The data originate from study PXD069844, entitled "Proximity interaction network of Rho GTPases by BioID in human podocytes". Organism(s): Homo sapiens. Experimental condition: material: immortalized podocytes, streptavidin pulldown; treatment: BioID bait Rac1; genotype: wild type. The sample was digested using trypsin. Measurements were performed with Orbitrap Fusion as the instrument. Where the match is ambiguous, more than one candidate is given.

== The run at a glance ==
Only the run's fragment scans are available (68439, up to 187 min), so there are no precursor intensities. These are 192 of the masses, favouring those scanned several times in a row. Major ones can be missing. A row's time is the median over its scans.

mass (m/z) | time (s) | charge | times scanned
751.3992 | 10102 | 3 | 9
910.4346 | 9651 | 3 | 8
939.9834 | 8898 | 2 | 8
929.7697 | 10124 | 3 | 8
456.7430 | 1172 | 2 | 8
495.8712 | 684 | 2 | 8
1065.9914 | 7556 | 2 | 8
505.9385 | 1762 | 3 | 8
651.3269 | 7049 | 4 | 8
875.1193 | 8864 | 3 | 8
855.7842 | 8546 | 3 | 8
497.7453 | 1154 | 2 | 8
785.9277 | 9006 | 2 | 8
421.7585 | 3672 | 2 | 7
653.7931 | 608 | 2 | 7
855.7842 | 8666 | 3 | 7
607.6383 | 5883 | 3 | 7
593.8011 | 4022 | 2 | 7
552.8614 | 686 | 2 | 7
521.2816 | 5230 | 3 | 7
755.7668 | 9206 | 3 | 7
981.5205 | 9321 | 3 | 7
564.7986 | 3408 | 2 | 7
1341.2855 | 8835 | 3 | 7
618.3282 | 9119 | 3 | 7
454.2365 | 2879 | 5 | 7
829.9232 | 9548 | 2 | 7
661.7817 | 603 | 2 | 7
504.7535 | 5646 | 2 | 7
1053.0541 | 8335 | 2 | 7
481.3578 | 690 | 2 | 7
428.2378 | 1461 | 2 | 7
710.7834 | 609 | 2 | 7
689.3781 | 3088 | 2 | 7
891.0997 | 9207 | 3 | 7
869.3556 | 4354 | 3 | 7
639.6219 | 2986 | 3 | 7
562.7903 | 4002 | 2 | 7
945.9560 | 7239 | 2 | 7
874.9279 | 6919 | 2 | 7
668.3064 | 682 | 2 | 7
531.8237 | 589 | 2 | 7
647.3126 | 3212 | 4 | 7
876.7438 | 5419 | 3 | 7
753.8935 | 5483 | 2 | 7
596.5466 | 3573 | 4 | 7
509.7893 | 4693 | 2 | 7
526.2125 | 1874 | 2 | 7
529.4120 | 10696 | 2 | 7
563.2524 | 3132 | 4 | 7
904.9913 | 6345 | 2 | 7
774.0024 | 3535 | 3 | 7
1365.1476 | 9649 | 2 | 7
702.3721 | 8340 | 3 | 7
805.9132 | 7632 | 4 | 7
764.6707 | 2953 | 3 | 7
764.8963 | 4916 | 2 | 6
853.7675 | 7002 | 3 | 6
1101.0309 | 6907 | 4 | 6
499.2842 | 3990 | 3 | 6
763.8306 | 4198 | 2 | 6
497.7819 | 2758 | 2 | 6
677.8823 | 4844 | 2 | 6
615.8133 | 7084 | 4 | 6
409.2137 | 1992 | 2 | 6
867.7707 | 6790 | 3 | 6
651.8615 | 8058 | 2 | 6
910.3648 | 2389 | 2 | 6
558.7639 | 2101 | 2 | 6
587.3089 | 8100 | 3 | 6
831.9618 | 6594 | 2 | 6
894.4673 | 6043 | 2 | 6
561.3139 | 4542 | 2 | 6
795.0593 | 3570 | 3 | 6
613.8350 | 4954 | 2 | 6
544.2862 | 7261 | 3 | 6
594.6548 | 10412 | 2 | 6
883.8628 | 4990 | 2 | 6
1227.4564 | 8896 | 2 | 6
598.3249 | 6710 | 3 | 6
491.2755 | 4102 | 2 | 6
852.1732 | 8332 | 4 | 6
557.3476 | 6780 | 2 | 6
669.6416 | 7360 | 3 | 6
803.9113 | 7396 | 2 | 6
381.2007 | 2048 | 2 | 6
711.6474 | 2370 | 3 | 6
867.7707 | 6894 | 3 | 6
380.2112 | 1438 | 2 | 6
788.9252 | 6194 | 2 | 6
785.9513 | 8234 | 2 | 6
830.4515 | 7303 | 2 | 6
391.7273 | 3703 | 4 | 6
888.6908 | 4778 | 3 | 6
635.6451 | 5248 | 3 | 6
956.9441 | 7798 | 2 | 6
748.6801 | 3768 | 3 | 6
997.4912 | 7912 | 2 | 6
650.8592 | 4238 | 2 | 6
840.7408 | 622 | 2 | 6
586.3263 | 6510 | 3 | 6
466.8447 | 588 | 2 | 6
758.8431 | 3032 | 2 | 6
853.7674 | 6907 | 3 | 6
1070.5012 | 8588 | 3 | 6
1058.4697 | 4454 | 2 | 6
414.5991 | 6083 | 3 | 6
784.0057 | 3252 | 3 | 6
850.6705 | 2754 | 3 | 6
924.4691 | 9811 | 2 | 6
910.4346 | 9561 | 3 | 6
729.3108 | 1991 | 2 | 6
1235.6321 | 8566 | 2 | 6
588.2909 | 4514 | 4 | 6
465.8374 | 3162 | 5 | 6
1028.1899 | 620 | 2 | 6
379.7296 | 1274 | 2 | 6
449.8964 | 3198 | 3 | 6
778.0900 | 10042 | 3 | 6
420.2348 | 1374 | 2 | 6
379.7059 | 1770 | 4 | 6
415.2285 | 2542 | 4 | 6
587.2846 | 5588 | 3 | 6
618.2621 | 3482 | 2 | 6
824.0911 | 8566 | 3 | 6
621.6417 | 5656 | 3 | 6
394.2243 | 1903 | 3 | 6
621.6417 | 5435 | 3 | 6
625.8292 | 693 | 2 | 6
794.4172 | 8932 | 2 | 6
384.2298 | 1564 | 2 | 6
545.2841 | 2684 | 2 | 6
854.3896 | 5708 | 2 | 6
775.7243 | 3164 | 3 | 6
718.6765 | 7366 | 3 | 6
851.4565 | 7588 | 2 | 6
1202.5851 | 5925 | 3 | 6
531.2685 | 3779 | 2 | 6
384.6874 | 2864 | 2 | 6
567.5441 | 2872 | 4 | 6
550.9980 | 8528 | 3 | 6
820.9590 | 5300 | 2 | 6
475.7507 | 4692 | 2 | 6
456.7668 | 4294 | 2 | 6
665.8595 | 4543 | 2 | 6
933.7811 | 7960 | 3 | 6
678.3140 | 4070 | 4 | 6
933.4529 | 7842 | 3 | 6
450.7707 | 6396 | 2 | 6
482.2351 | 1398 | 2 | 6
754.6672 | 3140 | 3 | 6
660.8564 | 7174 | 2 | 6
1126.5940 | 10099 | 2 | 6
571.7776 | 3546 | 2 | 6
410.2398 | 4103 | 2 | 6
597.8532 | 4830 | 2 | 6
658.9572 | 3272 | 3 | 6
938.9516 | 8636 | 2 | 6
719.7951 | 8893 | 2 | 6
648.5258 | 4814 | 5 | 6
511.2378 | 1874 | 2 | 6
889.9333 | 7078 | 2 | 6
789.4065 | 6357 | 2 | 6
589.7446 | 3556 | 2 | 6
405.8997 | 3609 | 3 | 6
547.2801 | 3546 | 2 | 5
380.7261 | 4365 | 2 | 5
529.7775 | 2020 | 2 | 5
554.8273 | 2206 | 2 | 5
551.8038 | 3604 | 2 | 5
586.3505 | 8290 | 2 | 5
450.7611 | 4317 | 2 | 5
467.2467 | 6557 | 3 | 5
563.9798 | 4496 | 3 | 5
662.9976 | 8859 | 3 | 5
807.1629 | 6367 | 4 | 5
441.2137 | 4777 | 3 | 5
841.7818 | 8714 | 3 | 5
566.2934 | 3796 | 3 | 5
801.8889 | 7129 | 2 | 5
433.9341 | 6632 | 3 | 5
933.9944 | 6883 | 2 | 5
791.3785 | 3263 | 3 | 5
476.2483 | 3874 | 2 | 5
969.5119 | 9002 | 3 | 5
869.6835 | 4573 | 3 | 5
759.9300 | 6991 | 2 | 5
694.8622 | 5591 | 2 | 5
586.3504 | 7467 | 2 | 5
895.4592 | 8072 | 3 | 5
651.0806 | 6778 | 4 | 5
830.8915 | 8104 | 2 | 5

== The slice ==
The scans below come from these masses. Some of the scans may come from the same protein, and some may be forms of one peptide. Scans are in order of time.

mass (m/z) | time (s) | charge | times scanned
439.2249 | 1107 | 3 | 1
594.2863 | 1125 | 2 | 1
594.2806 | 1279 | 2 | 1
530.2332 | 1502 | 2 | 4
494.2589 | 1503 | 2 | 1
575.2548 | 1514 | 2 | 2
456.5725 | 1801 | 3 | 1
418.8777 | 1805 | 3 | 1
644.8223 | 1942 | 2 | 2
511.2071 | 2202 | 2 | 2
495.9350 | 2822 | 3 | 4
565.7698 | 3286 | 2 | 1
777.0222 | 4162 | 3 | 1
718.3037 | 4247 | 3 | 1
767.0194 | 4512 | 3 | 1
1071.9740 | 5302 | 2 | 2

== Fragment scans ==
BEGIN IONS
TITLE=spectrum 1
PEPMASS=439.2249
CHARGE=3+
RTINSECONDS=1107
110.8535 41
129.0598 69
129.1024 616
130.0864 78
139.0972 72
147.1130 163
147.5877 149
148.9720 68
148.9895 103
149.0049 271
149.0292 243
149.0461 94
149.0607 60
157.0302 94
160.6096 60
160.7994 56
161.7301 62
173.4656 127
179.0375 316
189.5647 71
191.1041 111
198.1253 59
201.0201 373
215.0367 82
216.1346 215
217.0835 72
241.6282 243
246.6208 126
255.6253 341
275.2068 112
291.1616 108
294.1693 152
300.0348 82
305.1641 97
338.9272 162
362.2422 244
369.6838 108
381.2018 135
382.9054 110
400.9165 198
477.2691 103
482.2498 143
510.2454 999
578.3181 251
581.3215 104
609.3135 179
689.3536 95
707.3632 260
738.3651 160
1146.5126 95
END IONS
Best hit: RHSEVETDSKK
Confidence: near certain
Fragment matches:
- y1-H2O, 129.1024
- y1-NH3, 130.0864
- y1, 147.1130
- b2^2, 147.5877
- b3^2, 191.1041
- internal SK-H2O, 198.1253
- internal SK, 216.1346
- internal SE, 217.0835
- b4-H2O^2, 246.6208
- b4^2, 255.6253
- y2, 275.2068
- b2, 294.1693
- b5^2, 305.1641
- y3, 362.2422
- b6^2, 369.6838
- b3, 381.2018
- y4, 477.2691
- a4, 482.2498
- b4, 510.2454
- y5, 578.3181
- a5, 581.3215
- b5, 609.3135
- y6-H2O, 689.3536
- y6, 707.3632
- b6, 738.3651

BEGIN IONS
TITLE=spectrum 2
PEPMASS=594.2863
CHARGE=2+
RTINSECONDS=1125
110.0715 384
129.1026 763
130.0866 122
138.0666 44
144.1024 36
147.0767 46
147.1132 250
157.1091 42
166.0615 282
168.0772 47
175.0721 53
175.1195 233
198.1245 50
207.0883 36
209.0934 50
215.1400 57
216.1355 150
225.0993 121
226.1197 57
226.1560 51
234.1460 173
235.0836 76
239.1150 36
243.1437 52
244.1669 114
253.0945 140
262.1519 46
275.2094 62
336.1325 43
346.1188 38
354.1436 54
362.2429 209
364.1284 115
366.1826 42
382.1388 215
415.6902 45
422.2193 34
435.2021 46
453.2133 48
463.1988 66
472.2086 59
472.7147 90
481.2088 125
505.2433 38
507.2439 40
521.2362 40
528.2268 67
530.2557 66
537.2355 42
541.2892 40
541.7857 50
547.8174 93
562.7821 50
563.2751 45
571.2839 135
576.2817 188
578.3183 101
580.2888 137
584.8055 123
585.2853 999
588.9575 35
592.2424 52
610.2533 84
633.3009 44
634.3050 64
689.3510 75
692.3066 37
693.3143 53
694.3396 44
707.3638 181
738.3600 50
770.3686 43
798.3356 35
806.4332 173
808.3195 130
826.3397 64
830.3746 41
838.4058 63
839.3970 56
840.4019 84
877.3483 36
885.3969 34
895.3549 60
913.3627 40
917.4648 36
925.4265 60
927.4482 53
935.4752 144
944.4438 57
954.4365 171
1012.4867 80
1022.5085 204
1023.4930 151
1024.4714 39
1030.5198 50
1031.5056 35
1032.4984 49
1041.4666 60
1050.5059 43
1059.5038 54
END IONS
Against scan 1, the neutral mass is about 128.09 Da lighter. The peaks in common include that scan's b6 and y1. Moved by the same mass: that scan's y3 to 234.1460 (y2 here).
Best hit: RHSEVETDSK
Confidence: very likely
Fragment matches:
- imm H, 110.0715
- y1-H2O, 129.1026
- y1-NH3, 130.0866
- y1, 147.1132
- y2-H2O, 216.1355
- y2, 234.1460
- internal HSE-H2O, 336.1325
- internal HSE, 354.1436
- internal HSEV, 453.2133
- b9^2, 521.2362
- precursor-H2O^2, 585.2853
- b6, 738.3600
- b7, 839.3970
- b8, 954.4365
- b9, 1041.4666

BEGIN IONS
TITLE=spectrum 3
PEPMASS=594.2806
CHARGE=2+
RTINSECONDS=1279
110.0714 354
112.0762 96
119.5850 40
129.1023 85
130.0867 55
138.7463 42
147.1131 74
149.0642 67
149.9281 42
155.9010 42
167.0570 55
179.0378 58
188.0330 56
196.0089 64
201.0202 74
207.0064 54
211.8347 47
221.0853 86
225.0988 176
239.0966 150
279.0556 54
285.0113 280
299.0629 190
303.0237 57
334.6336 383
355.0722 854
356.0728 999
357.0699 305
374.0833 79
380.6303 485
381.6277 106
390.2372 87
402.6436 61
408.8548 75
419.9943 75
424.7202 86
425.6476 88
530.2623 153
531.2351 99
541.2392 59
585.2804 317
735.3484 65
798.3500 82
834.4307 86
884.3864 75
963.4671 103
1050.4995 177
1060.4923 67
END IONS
Best hit: HSEVETDS[+27.9949]KK
Confidence: toss-up
Lower-ranked matches: HSEVETDSK[+27.9949]K, long shot
Same sequence; the site is what is uncertain.
Fragment matches, assuming the first:
- imm H, 110.0714
- y1-H2O, 129.1023
- y1-NH3, 130.0867
- y1, 147.1131
- b2, 225.0988
- y3, 390.2372
- precursor-H2O^2, 585.2804
- y6, 735.3484
- y7, 834.4307
- y8, 963.4671
- y9, 1050.4995

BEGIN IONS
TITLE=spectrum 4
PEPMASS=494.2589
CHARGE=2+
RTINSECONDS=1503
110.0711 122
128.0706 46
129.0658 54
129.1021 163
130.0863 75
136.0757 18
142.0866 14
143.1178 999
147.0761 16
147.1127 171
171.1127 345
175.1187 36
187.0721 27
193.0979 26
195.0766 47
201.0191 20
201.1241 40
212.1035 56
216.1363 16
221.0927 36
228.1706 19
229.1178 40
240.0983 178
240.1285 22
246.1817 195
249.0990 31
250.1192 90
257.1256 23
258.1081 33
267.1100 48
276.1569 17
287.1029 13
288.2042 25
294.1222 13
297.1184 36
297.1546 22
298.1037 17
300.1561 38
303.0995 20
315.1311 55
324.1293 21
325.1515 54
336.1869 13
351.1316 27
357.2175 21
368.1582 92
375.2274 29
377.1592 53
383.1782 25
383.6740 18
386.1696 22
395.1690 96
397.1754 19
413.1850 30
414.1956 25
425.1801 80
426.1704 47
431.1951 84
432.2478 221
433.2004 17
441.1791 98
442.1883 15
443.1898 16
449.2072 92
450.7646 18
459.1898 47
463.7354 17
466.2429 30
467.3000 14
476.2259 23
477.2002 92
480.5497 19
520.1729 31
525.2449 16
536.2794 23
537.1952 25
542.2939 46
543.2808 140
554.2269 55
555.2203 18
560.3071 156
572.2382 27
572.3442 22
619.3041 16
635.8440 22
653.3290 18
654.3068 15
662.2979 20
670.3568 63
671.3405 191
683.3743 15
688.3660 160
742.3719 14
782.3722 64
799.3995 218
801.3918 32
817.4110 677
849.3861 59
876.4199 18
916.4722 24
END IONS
Best hit: AVEQQGEVK
Confidence: near certain
Fragment matches:
- y1-H2O, 129.1021
- y1-NH3, 130.0863
- a2, 143.1178
- y1, 147.1127
- b2, 171.1127
- internal GE, 187.0721
- internal VE-CO, 201.1241
- y2-H2O, 228.1706
- internal VE, 229.1178
- internal EQ-H2O, 240.0983
- y2, 246.1817
- internal QQ, 257.1256
- internal EQ, 258.1081
- internal QGE-H2O, 297.1184
- b3, 300.1561
- internal QGE, 315.1311
- y3-H2O, 357.2175
- internal EQQ-H2O, 368.1582
- y3, 375.2274
- internal EQQ, 386.1696
- y4, 432.2478
- internal EQQG, 443.1898
- y5-H2O, 542.2939
- y5-NH3, 543.2808
- y5, 560.3071
- y6-H2O, 670.3568
- y6-NH3, 671.3405
- y6, 688.3660
- y7-H2O, 799.3995
- y7, 817.4110
- y8, 916.4722

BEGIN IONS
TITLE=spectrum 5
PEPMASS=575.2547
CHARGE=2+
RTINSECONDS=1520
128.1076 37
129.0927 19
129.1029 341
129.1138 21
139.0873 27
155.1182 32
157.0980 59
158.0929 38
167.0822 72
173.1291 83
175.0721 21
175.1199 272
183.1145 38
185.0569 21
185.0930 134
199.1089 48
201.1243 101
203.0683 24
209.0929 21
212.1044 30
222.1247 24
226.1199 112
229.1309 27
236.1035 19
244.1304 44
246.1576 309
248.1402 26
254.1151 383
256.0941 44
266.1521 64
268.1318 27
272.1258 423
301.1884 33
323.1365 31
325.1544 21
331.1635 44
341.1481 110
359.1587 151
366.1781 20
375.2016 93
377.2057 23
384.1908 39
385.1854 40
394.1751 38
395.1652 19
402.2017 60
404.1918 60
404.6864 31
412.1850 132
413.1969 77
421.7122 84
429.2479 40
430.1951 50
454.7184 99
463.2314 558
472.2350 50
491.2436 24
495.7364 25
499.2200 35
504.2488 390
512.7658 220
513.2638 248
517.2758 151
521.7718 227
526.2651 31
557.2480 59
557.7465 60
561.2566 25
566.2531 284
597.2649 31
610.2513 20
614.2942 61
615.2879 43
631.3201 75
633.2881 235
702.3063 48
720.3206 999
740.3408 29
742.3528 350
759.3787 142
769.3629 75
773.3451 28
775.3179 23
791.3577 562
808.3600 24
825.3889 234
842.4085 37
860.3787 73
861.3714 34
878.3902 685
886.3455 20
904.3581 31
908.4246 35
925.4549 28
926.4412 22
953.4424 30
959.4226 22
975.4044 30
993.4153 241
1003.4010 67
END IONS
Best hit: [+27.9949]-KDSASEEEAR
Confidence: likely
Lower-ranked matches: K[+27.9949]DSASEEEAR, long shot
Same sequence; the site is what is uncertain.
Fragment matches, assuming the first:
- a1, 129.1029
- imm R, 129.1138
- b1, 157.0980
- y1-NH3, 158.0929
- internal DS-CO, 175.0721
- y1, 175.1199
- internal DS-H2O, 185.0569
- internal DS, 203.0683
- y2-NH3, 229.1309
- a2, 244.1304
- y2, 246.1576
- b2-H2O, 254.1151
- b2, 272.1258
- a3, 331.1635
- b3-H2O, 341.1481
- b3, 359.1587
- y3, 375.2016
- a4, 402.2017
- b4-H2O, 412.1850
- b4, 430.1951
- b5-H2O, 499.2200
- y4, 504.2488
- precursor-H2O^2, 566.2531
- y5, 633.2881
- y6-H2O, 702.3063
- y6, 720.3206
- y7-H2O, 773.3451
- b7, 775.3179
- y7, 791.3577
- y8-H2O, 860.3787
- y8-NH3, 861.3714
- y8, 878.3902
- b8-H2O, 886.3455
- b8, 904.3581
- b9, 975.4044
- y9, 993.4153

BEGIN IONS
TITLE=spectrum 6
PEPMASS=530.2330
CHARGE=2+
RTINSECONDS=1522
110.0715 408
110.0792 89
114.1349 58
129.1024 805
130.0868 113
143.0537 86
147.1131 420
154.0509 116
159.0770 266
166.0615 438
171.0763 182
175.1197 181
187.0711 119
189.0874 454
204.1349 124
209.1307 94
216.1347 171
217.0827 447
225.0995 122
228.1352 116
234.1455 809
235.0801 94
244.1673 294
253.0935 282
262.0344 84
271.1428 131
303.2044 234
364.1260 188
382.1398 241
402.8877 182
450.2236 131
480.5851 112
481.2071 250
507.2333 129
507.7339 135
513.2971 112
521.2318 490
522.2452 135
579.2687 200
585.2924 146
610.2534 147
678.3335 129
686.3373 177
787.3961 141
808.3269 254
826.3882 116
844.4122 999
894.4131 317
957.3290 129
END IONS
Relative to scan 2, the neutral mass is about 128.11 Da lighter. Recurring here: that scan's y1 and y2. Moved by the same mass: scan 2's b6 to 610.2534 (b5 here).
Best hit: [+27.9949]-HSEVETDSK
Confidence: very likely
Fragment matches:
- imm H, 110.0715
- y1-H2O, 129.1024
- y1-NH3, 130.0868
- y1, 147.1131
- b1, 166.0615
- internal SE-CO, 189.0874
- y2-H2O, 216.1347
- internal SE, 217.0827
- a2, 225.0995
- y2, 234.1455
- b2-H2O, 235.0801
- b2, 253.0935
- b3-H2O, 364.1260
- b3, 382.1398
- y4, 450.2236
- b4, 481.2071
- precursor-H2O^2, 521.2318
- y5, 579.2687
- b5, 610.2534
- y6, 678.3335
- b7-H2O, 808.3269
- y8, 894.4131

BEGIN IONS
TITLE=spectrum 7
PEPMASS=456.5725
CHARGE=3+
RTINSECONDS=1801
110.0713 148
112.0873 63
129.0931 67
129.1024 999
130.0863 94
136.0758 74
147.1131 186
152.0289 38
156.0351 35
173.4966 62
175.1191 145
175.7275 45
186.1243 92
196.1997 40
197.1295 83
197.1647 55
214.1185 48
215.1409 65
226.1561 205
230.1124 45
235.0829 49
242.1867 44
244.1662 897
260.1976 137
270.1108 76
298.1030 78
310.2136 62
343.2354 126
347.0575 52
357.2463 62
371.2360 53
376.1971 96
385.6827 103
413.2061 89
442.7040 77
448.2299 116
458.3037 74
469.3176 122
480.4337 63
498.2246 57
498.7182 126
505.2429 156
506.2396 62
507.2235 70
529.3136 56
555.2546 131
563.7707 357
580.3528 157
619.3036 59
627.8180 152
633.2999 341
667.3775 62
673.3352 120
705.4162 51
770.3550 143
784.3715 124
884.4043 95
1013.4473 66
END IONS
Best hit: LKLENHQENSR
Confidence: near certain
Fragment matches:
- imm H, 110.0713
- imm R-NH3, 112.0873
- y1, 175.1191
- b2, 242.1867
- y3, 376.1971
- y6^2, 385.6827
- y7^2, 442.7040
- y8-H2O^2, 498.2246
- y8-NH3^2, 498.7182
- y4, 505.2429
- y8^2, 507.2235
- y9-NH3^2, 555.2546
- y9^2, 563.7707
- b5-H2O, 580.3528
- y10-NH3^2, 619.3036
- y10^2, 627.8180
- y5, 633.2999
- y6, 770.3550
- y7, 884.4043
- y8, 1013.4473

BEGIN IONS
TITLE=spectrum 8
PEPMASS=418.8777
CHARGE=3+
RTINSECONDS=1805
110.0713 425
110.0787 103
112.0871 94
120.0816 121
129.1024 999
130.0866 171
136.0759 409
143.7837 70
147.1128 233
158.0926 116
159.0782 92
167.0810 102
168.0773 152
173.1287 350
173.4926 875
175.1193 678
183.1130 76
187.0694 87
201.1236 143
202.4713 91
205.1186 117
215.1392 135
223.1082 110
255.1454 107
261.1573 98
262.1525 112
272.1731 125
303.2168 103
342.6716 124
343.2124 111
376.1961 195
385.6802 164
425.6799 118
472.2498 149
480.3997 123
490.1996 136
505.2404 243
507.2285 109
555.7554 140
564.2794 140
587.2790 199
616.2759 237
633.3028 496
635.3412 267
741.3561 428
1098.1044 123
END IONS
Relative to scan 7, the neutral mass is about 113.08 Da lighter. The peaks in common include scan 7's y1, y3, y4, y5, y6^2 and y8^2.
Best hit: KLENHQENSR
Confidence: near certain
Fragment matches:
- imm H, 110.0713
- imm R-NH3, 112.0871
- y1-NH3, 158.0926
- y1, 175.1193
- y2, 262.1525
- y3, 376.1961
- y6^2, 385.6802
- y4, 505.2404
- y8^2, 507.2285
- y5-NH3, 616.2759
- y5, 633.3028

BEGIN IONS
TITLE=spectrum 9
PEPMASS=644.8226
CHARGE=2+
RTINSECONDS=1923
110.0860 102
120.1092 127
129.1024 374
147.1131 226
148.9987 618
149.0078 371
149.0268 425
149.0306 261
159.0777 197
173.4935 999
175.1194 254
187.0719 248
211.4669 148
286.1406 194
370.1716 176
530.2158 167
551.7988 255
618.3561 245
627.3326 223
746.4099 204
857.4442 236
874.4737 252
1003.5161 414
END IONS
Best hit: DAVEQQGEVK[+58.0055]K
Confidence: likely
Fragment matches:
- y1-H2O, 129.1024
- y1, 147.1131
- a2, 159.0777
- b2, 187.0719
- b3, 286.1406
- y9^2, 551.7988
- y5, 618.3561
- y6, 746.4099
- y7-NH3, 857.4442
- y7, 874.4737
- y8, 1003.5161

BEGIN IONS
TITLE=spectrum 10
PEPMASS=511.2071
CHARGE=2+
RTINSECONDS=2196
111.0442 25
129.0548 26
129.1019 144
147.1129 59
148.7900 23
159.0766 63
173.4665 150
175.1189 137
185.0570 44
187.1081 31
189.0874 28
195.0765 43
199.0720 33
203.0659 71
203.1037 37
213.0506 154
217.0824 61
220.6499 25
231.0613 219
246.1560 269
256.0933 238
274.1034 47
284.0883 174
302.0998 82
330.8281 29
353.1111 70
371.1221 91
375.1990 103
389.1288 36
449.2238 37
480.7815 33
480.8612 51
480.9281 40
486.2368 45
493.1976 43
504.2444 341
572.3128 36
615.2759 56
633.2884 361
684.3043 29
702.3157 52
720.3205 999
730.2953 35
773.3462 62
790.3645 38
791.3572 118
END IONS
Best hit: [+27.9949]-DSASEEEAR
Confidence: likely
Lower-ranked matches: DS[+27.9949]ASEEEAR, long shot
Same sequence; the site is what is uncertain.
Fragment matches, assuming the first:
- internal SA, 159.0766
- y1, 175.1189
- internal SE-CO, 189.0874
- internal SE-H2O, 199.0720
- a2, 203.0659
- b2-H2O, 213.0506
- internal SE, 217.0824
- b2, 231.0613
- y2, 246.1560
- a3, 274.1034
- b3-H2O, 284.0883
- b3, 302.0998
- b4-H2O, 371.1221
- y3, 375.1990
- b4, 389.1288
- y4-H2O, 486.2368
- y4, 504.2444
- y5-H2O, 615.2759
- y5, 633.2884
- y6-H2O, 702.3157
- y6, 720.3205
- y7-H2O, 773.3462
- y7, 791.3572

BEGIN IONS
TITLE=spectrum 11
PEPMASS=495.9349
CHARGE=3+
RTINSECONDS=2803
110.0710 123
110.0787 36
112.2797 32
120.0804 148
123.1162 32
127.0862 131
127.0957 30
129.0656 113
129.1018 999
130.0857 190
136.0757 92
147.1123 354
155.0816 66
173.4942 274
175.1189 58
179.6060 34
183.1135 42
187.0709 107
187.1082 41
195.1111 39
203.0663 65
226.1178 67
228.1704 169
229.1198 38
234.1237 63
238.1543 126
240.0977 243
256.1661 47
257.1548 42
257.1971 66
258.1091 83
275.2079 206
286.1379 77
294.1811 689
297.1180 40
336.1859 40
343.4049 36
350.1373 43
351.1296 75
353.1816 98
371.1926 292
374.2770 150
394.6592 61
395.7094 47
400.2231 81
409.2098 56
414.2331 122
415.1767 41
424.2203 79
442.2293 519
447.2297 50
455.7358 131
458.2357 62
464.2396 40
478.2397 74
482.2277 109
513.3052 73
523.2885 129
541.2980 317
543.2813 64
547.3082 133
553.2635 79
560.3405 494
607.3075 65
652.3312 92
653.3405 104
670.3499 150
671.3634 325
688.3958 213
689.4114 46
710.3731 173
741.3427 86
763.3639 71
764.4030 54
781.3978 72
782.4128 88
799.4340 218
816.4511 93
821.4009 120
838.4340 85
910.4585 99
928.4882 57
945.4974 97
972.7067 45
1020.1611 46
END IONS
Best hit: [+27.9949]-VKDAVEQQGEVKK
Confidence: very likely
Fragment matches:
- y1-H2O, 129.1018
- y1-NH3, 130.0857
- y1, 147.1123
- internal DA, 187.0709
- a2, 228.1704
- internal VE, 229.1198
- b2-H2O, 238.1543
- internal EQ-H2O, 240.0977
- b2, 256.1661
- y2-H2O, 257.1971
- internal EQ, 258.1091
- y2, 275.2079
- internal DAV, 286.1379
- y6-NH3^2, 336.1859
- b3-H2O, 353.1816
- b3, 371.1926
- y3, 374.2770
- y7-NH3^2, 400.2231
- a4, 414.2331
- b4-H2O, 424.2203
- b4, 442.2293
- a5, 513.3052
- b5-H2O, 523.2885
- b5, 541.2980
- y5, 560.3405
- y11-NH3^2, 607.3075
- b6-H2O, 652.3312
- b6, 670.3499
- y6-NH3, 671.3634
- y6, 688.3958
- y7-NH3, 799.4340
- y7, 816.4511
- y8, 945.4974

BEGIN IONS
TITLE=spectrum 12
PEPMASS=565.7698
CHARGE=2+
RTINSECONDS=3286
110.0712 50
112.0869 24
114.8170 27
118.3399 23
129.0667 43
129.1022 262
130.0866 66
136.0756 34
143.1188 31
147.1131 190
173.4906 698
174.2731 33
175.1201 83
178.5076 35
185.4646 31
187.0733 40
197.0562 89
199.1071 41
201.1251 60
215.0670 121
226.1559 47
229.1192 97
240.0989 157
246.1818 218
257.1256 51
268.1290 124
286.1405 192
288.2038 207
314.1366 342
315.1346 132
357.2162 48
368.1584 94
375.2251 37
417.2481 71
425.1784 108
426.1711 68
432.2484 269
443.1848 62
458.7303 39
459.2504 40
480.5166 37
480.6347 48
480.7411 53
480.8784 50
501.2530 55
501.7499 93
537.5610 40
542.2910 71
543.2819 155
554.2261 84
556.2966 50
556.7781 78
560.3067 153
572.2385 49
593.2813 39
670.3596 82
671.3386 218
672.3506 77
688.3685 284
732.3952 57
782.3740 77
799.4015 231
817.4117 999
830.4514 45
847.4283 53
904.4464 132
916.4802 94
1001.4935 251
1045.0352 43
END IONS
Against scan 4, this peptide measures about 143.02 Da heavier. Shared peaks include scan 4's y1, y2, y3, y4, y5, y6, y7 and y8. Moved by the same mass: that scan's b2 to 314.1366 (b3 here), b3 to 443.1848 (b4 here).
Best hit: [+27.9949]-DAVEQQGEVK
Confidence: very likely
Fragment matches:
- y1-H2O, 129.1022
- y1-NH3, 130.0866
- y1, 147.1131
- a2, 187.0733
- b2-H2O, 197.0562
- internal VE-CO, 201.1251
- b2, 215.0670
- internal VE, 229.1192
- y2, 246.1818
- internal QQ, 257.1256
- a3, 286.1405
- b3, 314.1366
- internal QGE, 315.1346
- y3-H2O, 357.2162
- y3, 375.2251
- y4, 432.2484
- b4, 443.1848
- y5-H2O, 542.2910
- y5-NH3, 543.2819
- precursor-H2O^2, 556.7781
- y5, 560.3067
- y6-H2O, 670.3596
- y6-NH3, 671.3386
- y6, 688.3685
- y7-H2O, 799.4015
- y7, 817.4117
- y8, 916.4802

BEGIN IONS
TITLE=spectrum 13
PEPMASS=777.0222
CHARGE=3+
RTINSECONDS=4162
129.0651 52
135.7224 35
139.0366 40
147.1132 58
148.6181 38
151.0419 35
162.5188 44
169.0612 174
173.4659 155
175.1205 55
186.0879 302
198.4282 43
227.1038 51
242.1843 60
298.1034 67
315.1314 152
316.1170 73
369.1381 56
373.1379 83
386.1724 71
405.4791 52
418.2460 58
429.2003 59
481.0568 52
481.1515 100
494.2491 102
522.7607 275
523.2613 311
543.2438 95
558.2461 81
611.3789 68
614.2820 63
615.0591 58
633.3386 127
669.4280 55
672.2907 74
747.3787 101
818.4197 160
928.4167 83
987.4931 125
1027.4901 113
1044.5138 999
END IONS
Best hit: GQEADLEAGGEEVPEANGSAGK[+58.0055]R
Confidence: likely
Fragment matches:
- b2-NH3, 169.0612
- y1, 175.1205
- b2, 186.0879
- internal PE, 227.1038
- b3-NH3, 298.1034
- b3, 315.1314
- internal EAD, 316.1170
- b4-NH3, 369.1381
- internal GGEE, 373.1379
- b4, 386.1724
- y3, 418.2460
- internal EADL, 429.2003
- y10^2, 522.7607
- y10^2+i, 523.2613
- b6, 614.2820
- y6, 633.3386
- y7, 747.3787
- y8, 818.4197
- b10, 928.4167
- y10-NH3, 1027.4901
- y10, 1044.5138

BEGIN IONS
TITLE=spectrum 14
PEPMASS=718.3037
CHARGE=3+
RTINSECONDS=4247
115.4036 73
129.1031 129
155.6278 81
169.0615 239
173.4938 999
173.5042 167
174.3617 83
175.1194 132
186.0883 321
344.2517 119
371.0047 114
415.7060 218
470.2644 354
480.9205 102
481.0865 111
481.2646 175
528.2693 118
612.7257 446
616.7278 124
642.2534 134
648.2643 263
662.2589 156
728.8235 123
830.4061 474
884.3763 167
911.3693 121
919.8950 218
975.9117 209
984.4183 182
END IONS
Best hit: GQEADLEAGGEEVPEANGSAGK and a calcium ion in place of two protons (+37.947 Da), position not fixed by the fragments
Confidence: toss-up
Fragment matches:
- y1-H2O, 129.1031
- b2-NH3, 169.0615
- b2, 186.0883
- y9^2, 415.7060
- y9, 830.4061
- y18^2, 884.3763
- y19^2, 919.8950
- y20-NH3^2, 975.9117
- y20^2, 984.4183

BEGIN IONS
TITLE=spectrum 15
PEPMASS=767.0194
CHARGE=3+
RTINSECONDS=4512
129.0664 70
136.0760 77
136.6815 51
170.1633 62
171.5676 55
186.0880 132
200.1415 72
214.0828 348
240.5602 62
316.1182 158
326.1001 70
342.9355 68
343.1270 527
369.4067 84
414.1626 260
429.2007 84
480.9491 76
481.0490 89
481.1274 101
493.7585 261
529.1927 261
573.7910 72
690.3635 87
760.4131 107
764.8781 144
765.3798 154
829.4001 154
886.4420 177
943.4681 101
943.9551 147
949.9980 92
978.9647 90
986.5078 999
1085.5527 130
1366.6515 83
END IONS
Best hit: [+27.9949]-GQEADLEAGGEEVPEANGSAGKR
Confidence: toss-up
Fragment matches:
- internal AG, 129.0664
- a2, 186.0880
- b2, 214.0828
- internal EAD, 316.1182
- b3-NH3, 326.1001
- b3, 343.1270
- b4, 414.1626
- internal EADL, 429.2007
- y10^2, 493.7585
- b5, 529.1927
- y8, 760.4131
- y16^2, 764.8781
- y16^2+i, 765.3798
- y17^2, 829.4001
- y19^2, 943.4681
- y20^2, 978.9647
- y10, 986.5078

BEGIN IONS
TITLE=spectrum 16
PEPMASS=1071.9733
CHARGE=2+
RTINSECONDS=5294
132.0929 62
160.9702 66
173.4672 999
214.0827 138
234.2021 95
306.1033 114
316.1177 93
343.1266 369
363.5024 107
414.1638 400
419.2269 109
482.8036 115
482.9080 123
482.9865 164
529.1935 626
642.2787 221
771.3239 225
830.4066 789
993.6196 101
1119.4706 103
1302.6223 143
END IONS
Best hit: [+27.9949]-GQEADLEAGGEEVPEANGSAGK
Confidence: toss-up
Fragment matches:
- b2, 214.0827
- internal EAD, 316.1177
- b3, 343.1266
- b4, 414.1638
- y5, 419.2269
- b5, 529.1935
- b6, 642.2787
- b7, 771.3239
- y9, 830.4066

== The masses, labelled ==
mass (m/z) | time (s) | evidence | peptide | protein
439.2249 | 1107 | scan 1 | RHSEVETDSKK | LYAR
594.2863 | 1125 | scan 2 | RHSEVETDSK | LYAR
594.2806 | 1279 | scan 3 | HSEVETDS[+27.9949]KK (uncertain) | LYAR, if the peptide is right
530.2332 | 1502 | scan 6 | [+27.9949]-HSEVETDSK | LYAR
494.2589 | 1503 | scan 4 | AVEQQGEVK | LYAR
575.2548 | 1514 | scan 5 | [+27.9949]-KDSASEEEAR (site uncertain) | LYAR
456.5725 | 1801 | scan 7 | LKLENHQENSR | LYAR
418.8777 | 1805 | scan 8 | KLENHQENSR | LYAR
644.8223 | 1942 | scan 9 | DAVEQQGEVK[+58.0055]K (uncertain) | LYAR, if the peptide is right
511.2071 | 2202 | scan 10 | [+27.9949]-DSASEEEAR (site uncertain) | LYAR
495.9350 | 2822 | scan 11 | [+27.9949]-VKDAVEQQGEVKK | LYAR
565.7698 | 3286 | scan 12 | [+27.9949]-DAVEQQGEVK | LYAR
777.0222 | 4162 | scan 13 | GQEADLEAGGEEVPEANGSAGK[+58.0055]R (uncertain) | LYAR, if the peptide is right
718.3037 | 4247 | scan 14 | GQEADLEAGGEEVPEANGSAGK with a calcium ion in place of two protons (+37.947 Da) (unlocalised) (only a guess) | LYAR, if the peptide is right
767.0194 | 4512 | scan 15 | [+27.9949]-GQEADLEAGGEEVPEANGSAGKR (only a guess) | LYAR, if the peptide is right
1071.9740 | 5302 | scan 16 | [+27.9949]-GQEADLEAGGEEVPEANGSAGK (only a guess) | LYAR, if the peptide is right

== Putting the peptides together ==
- Scans 1, 2, 4, 5, 6, 7, 8, 10, 11 and 12: 10 peptides of Cell growth-regulating nucleolar protein (LYAR, Q9NX58). These scans cover residues 174-186, 206-216, 256-265 and 274-284 of its 379 residues. Scans 3, 9, 13, 14, 15 and 16 may belong here too.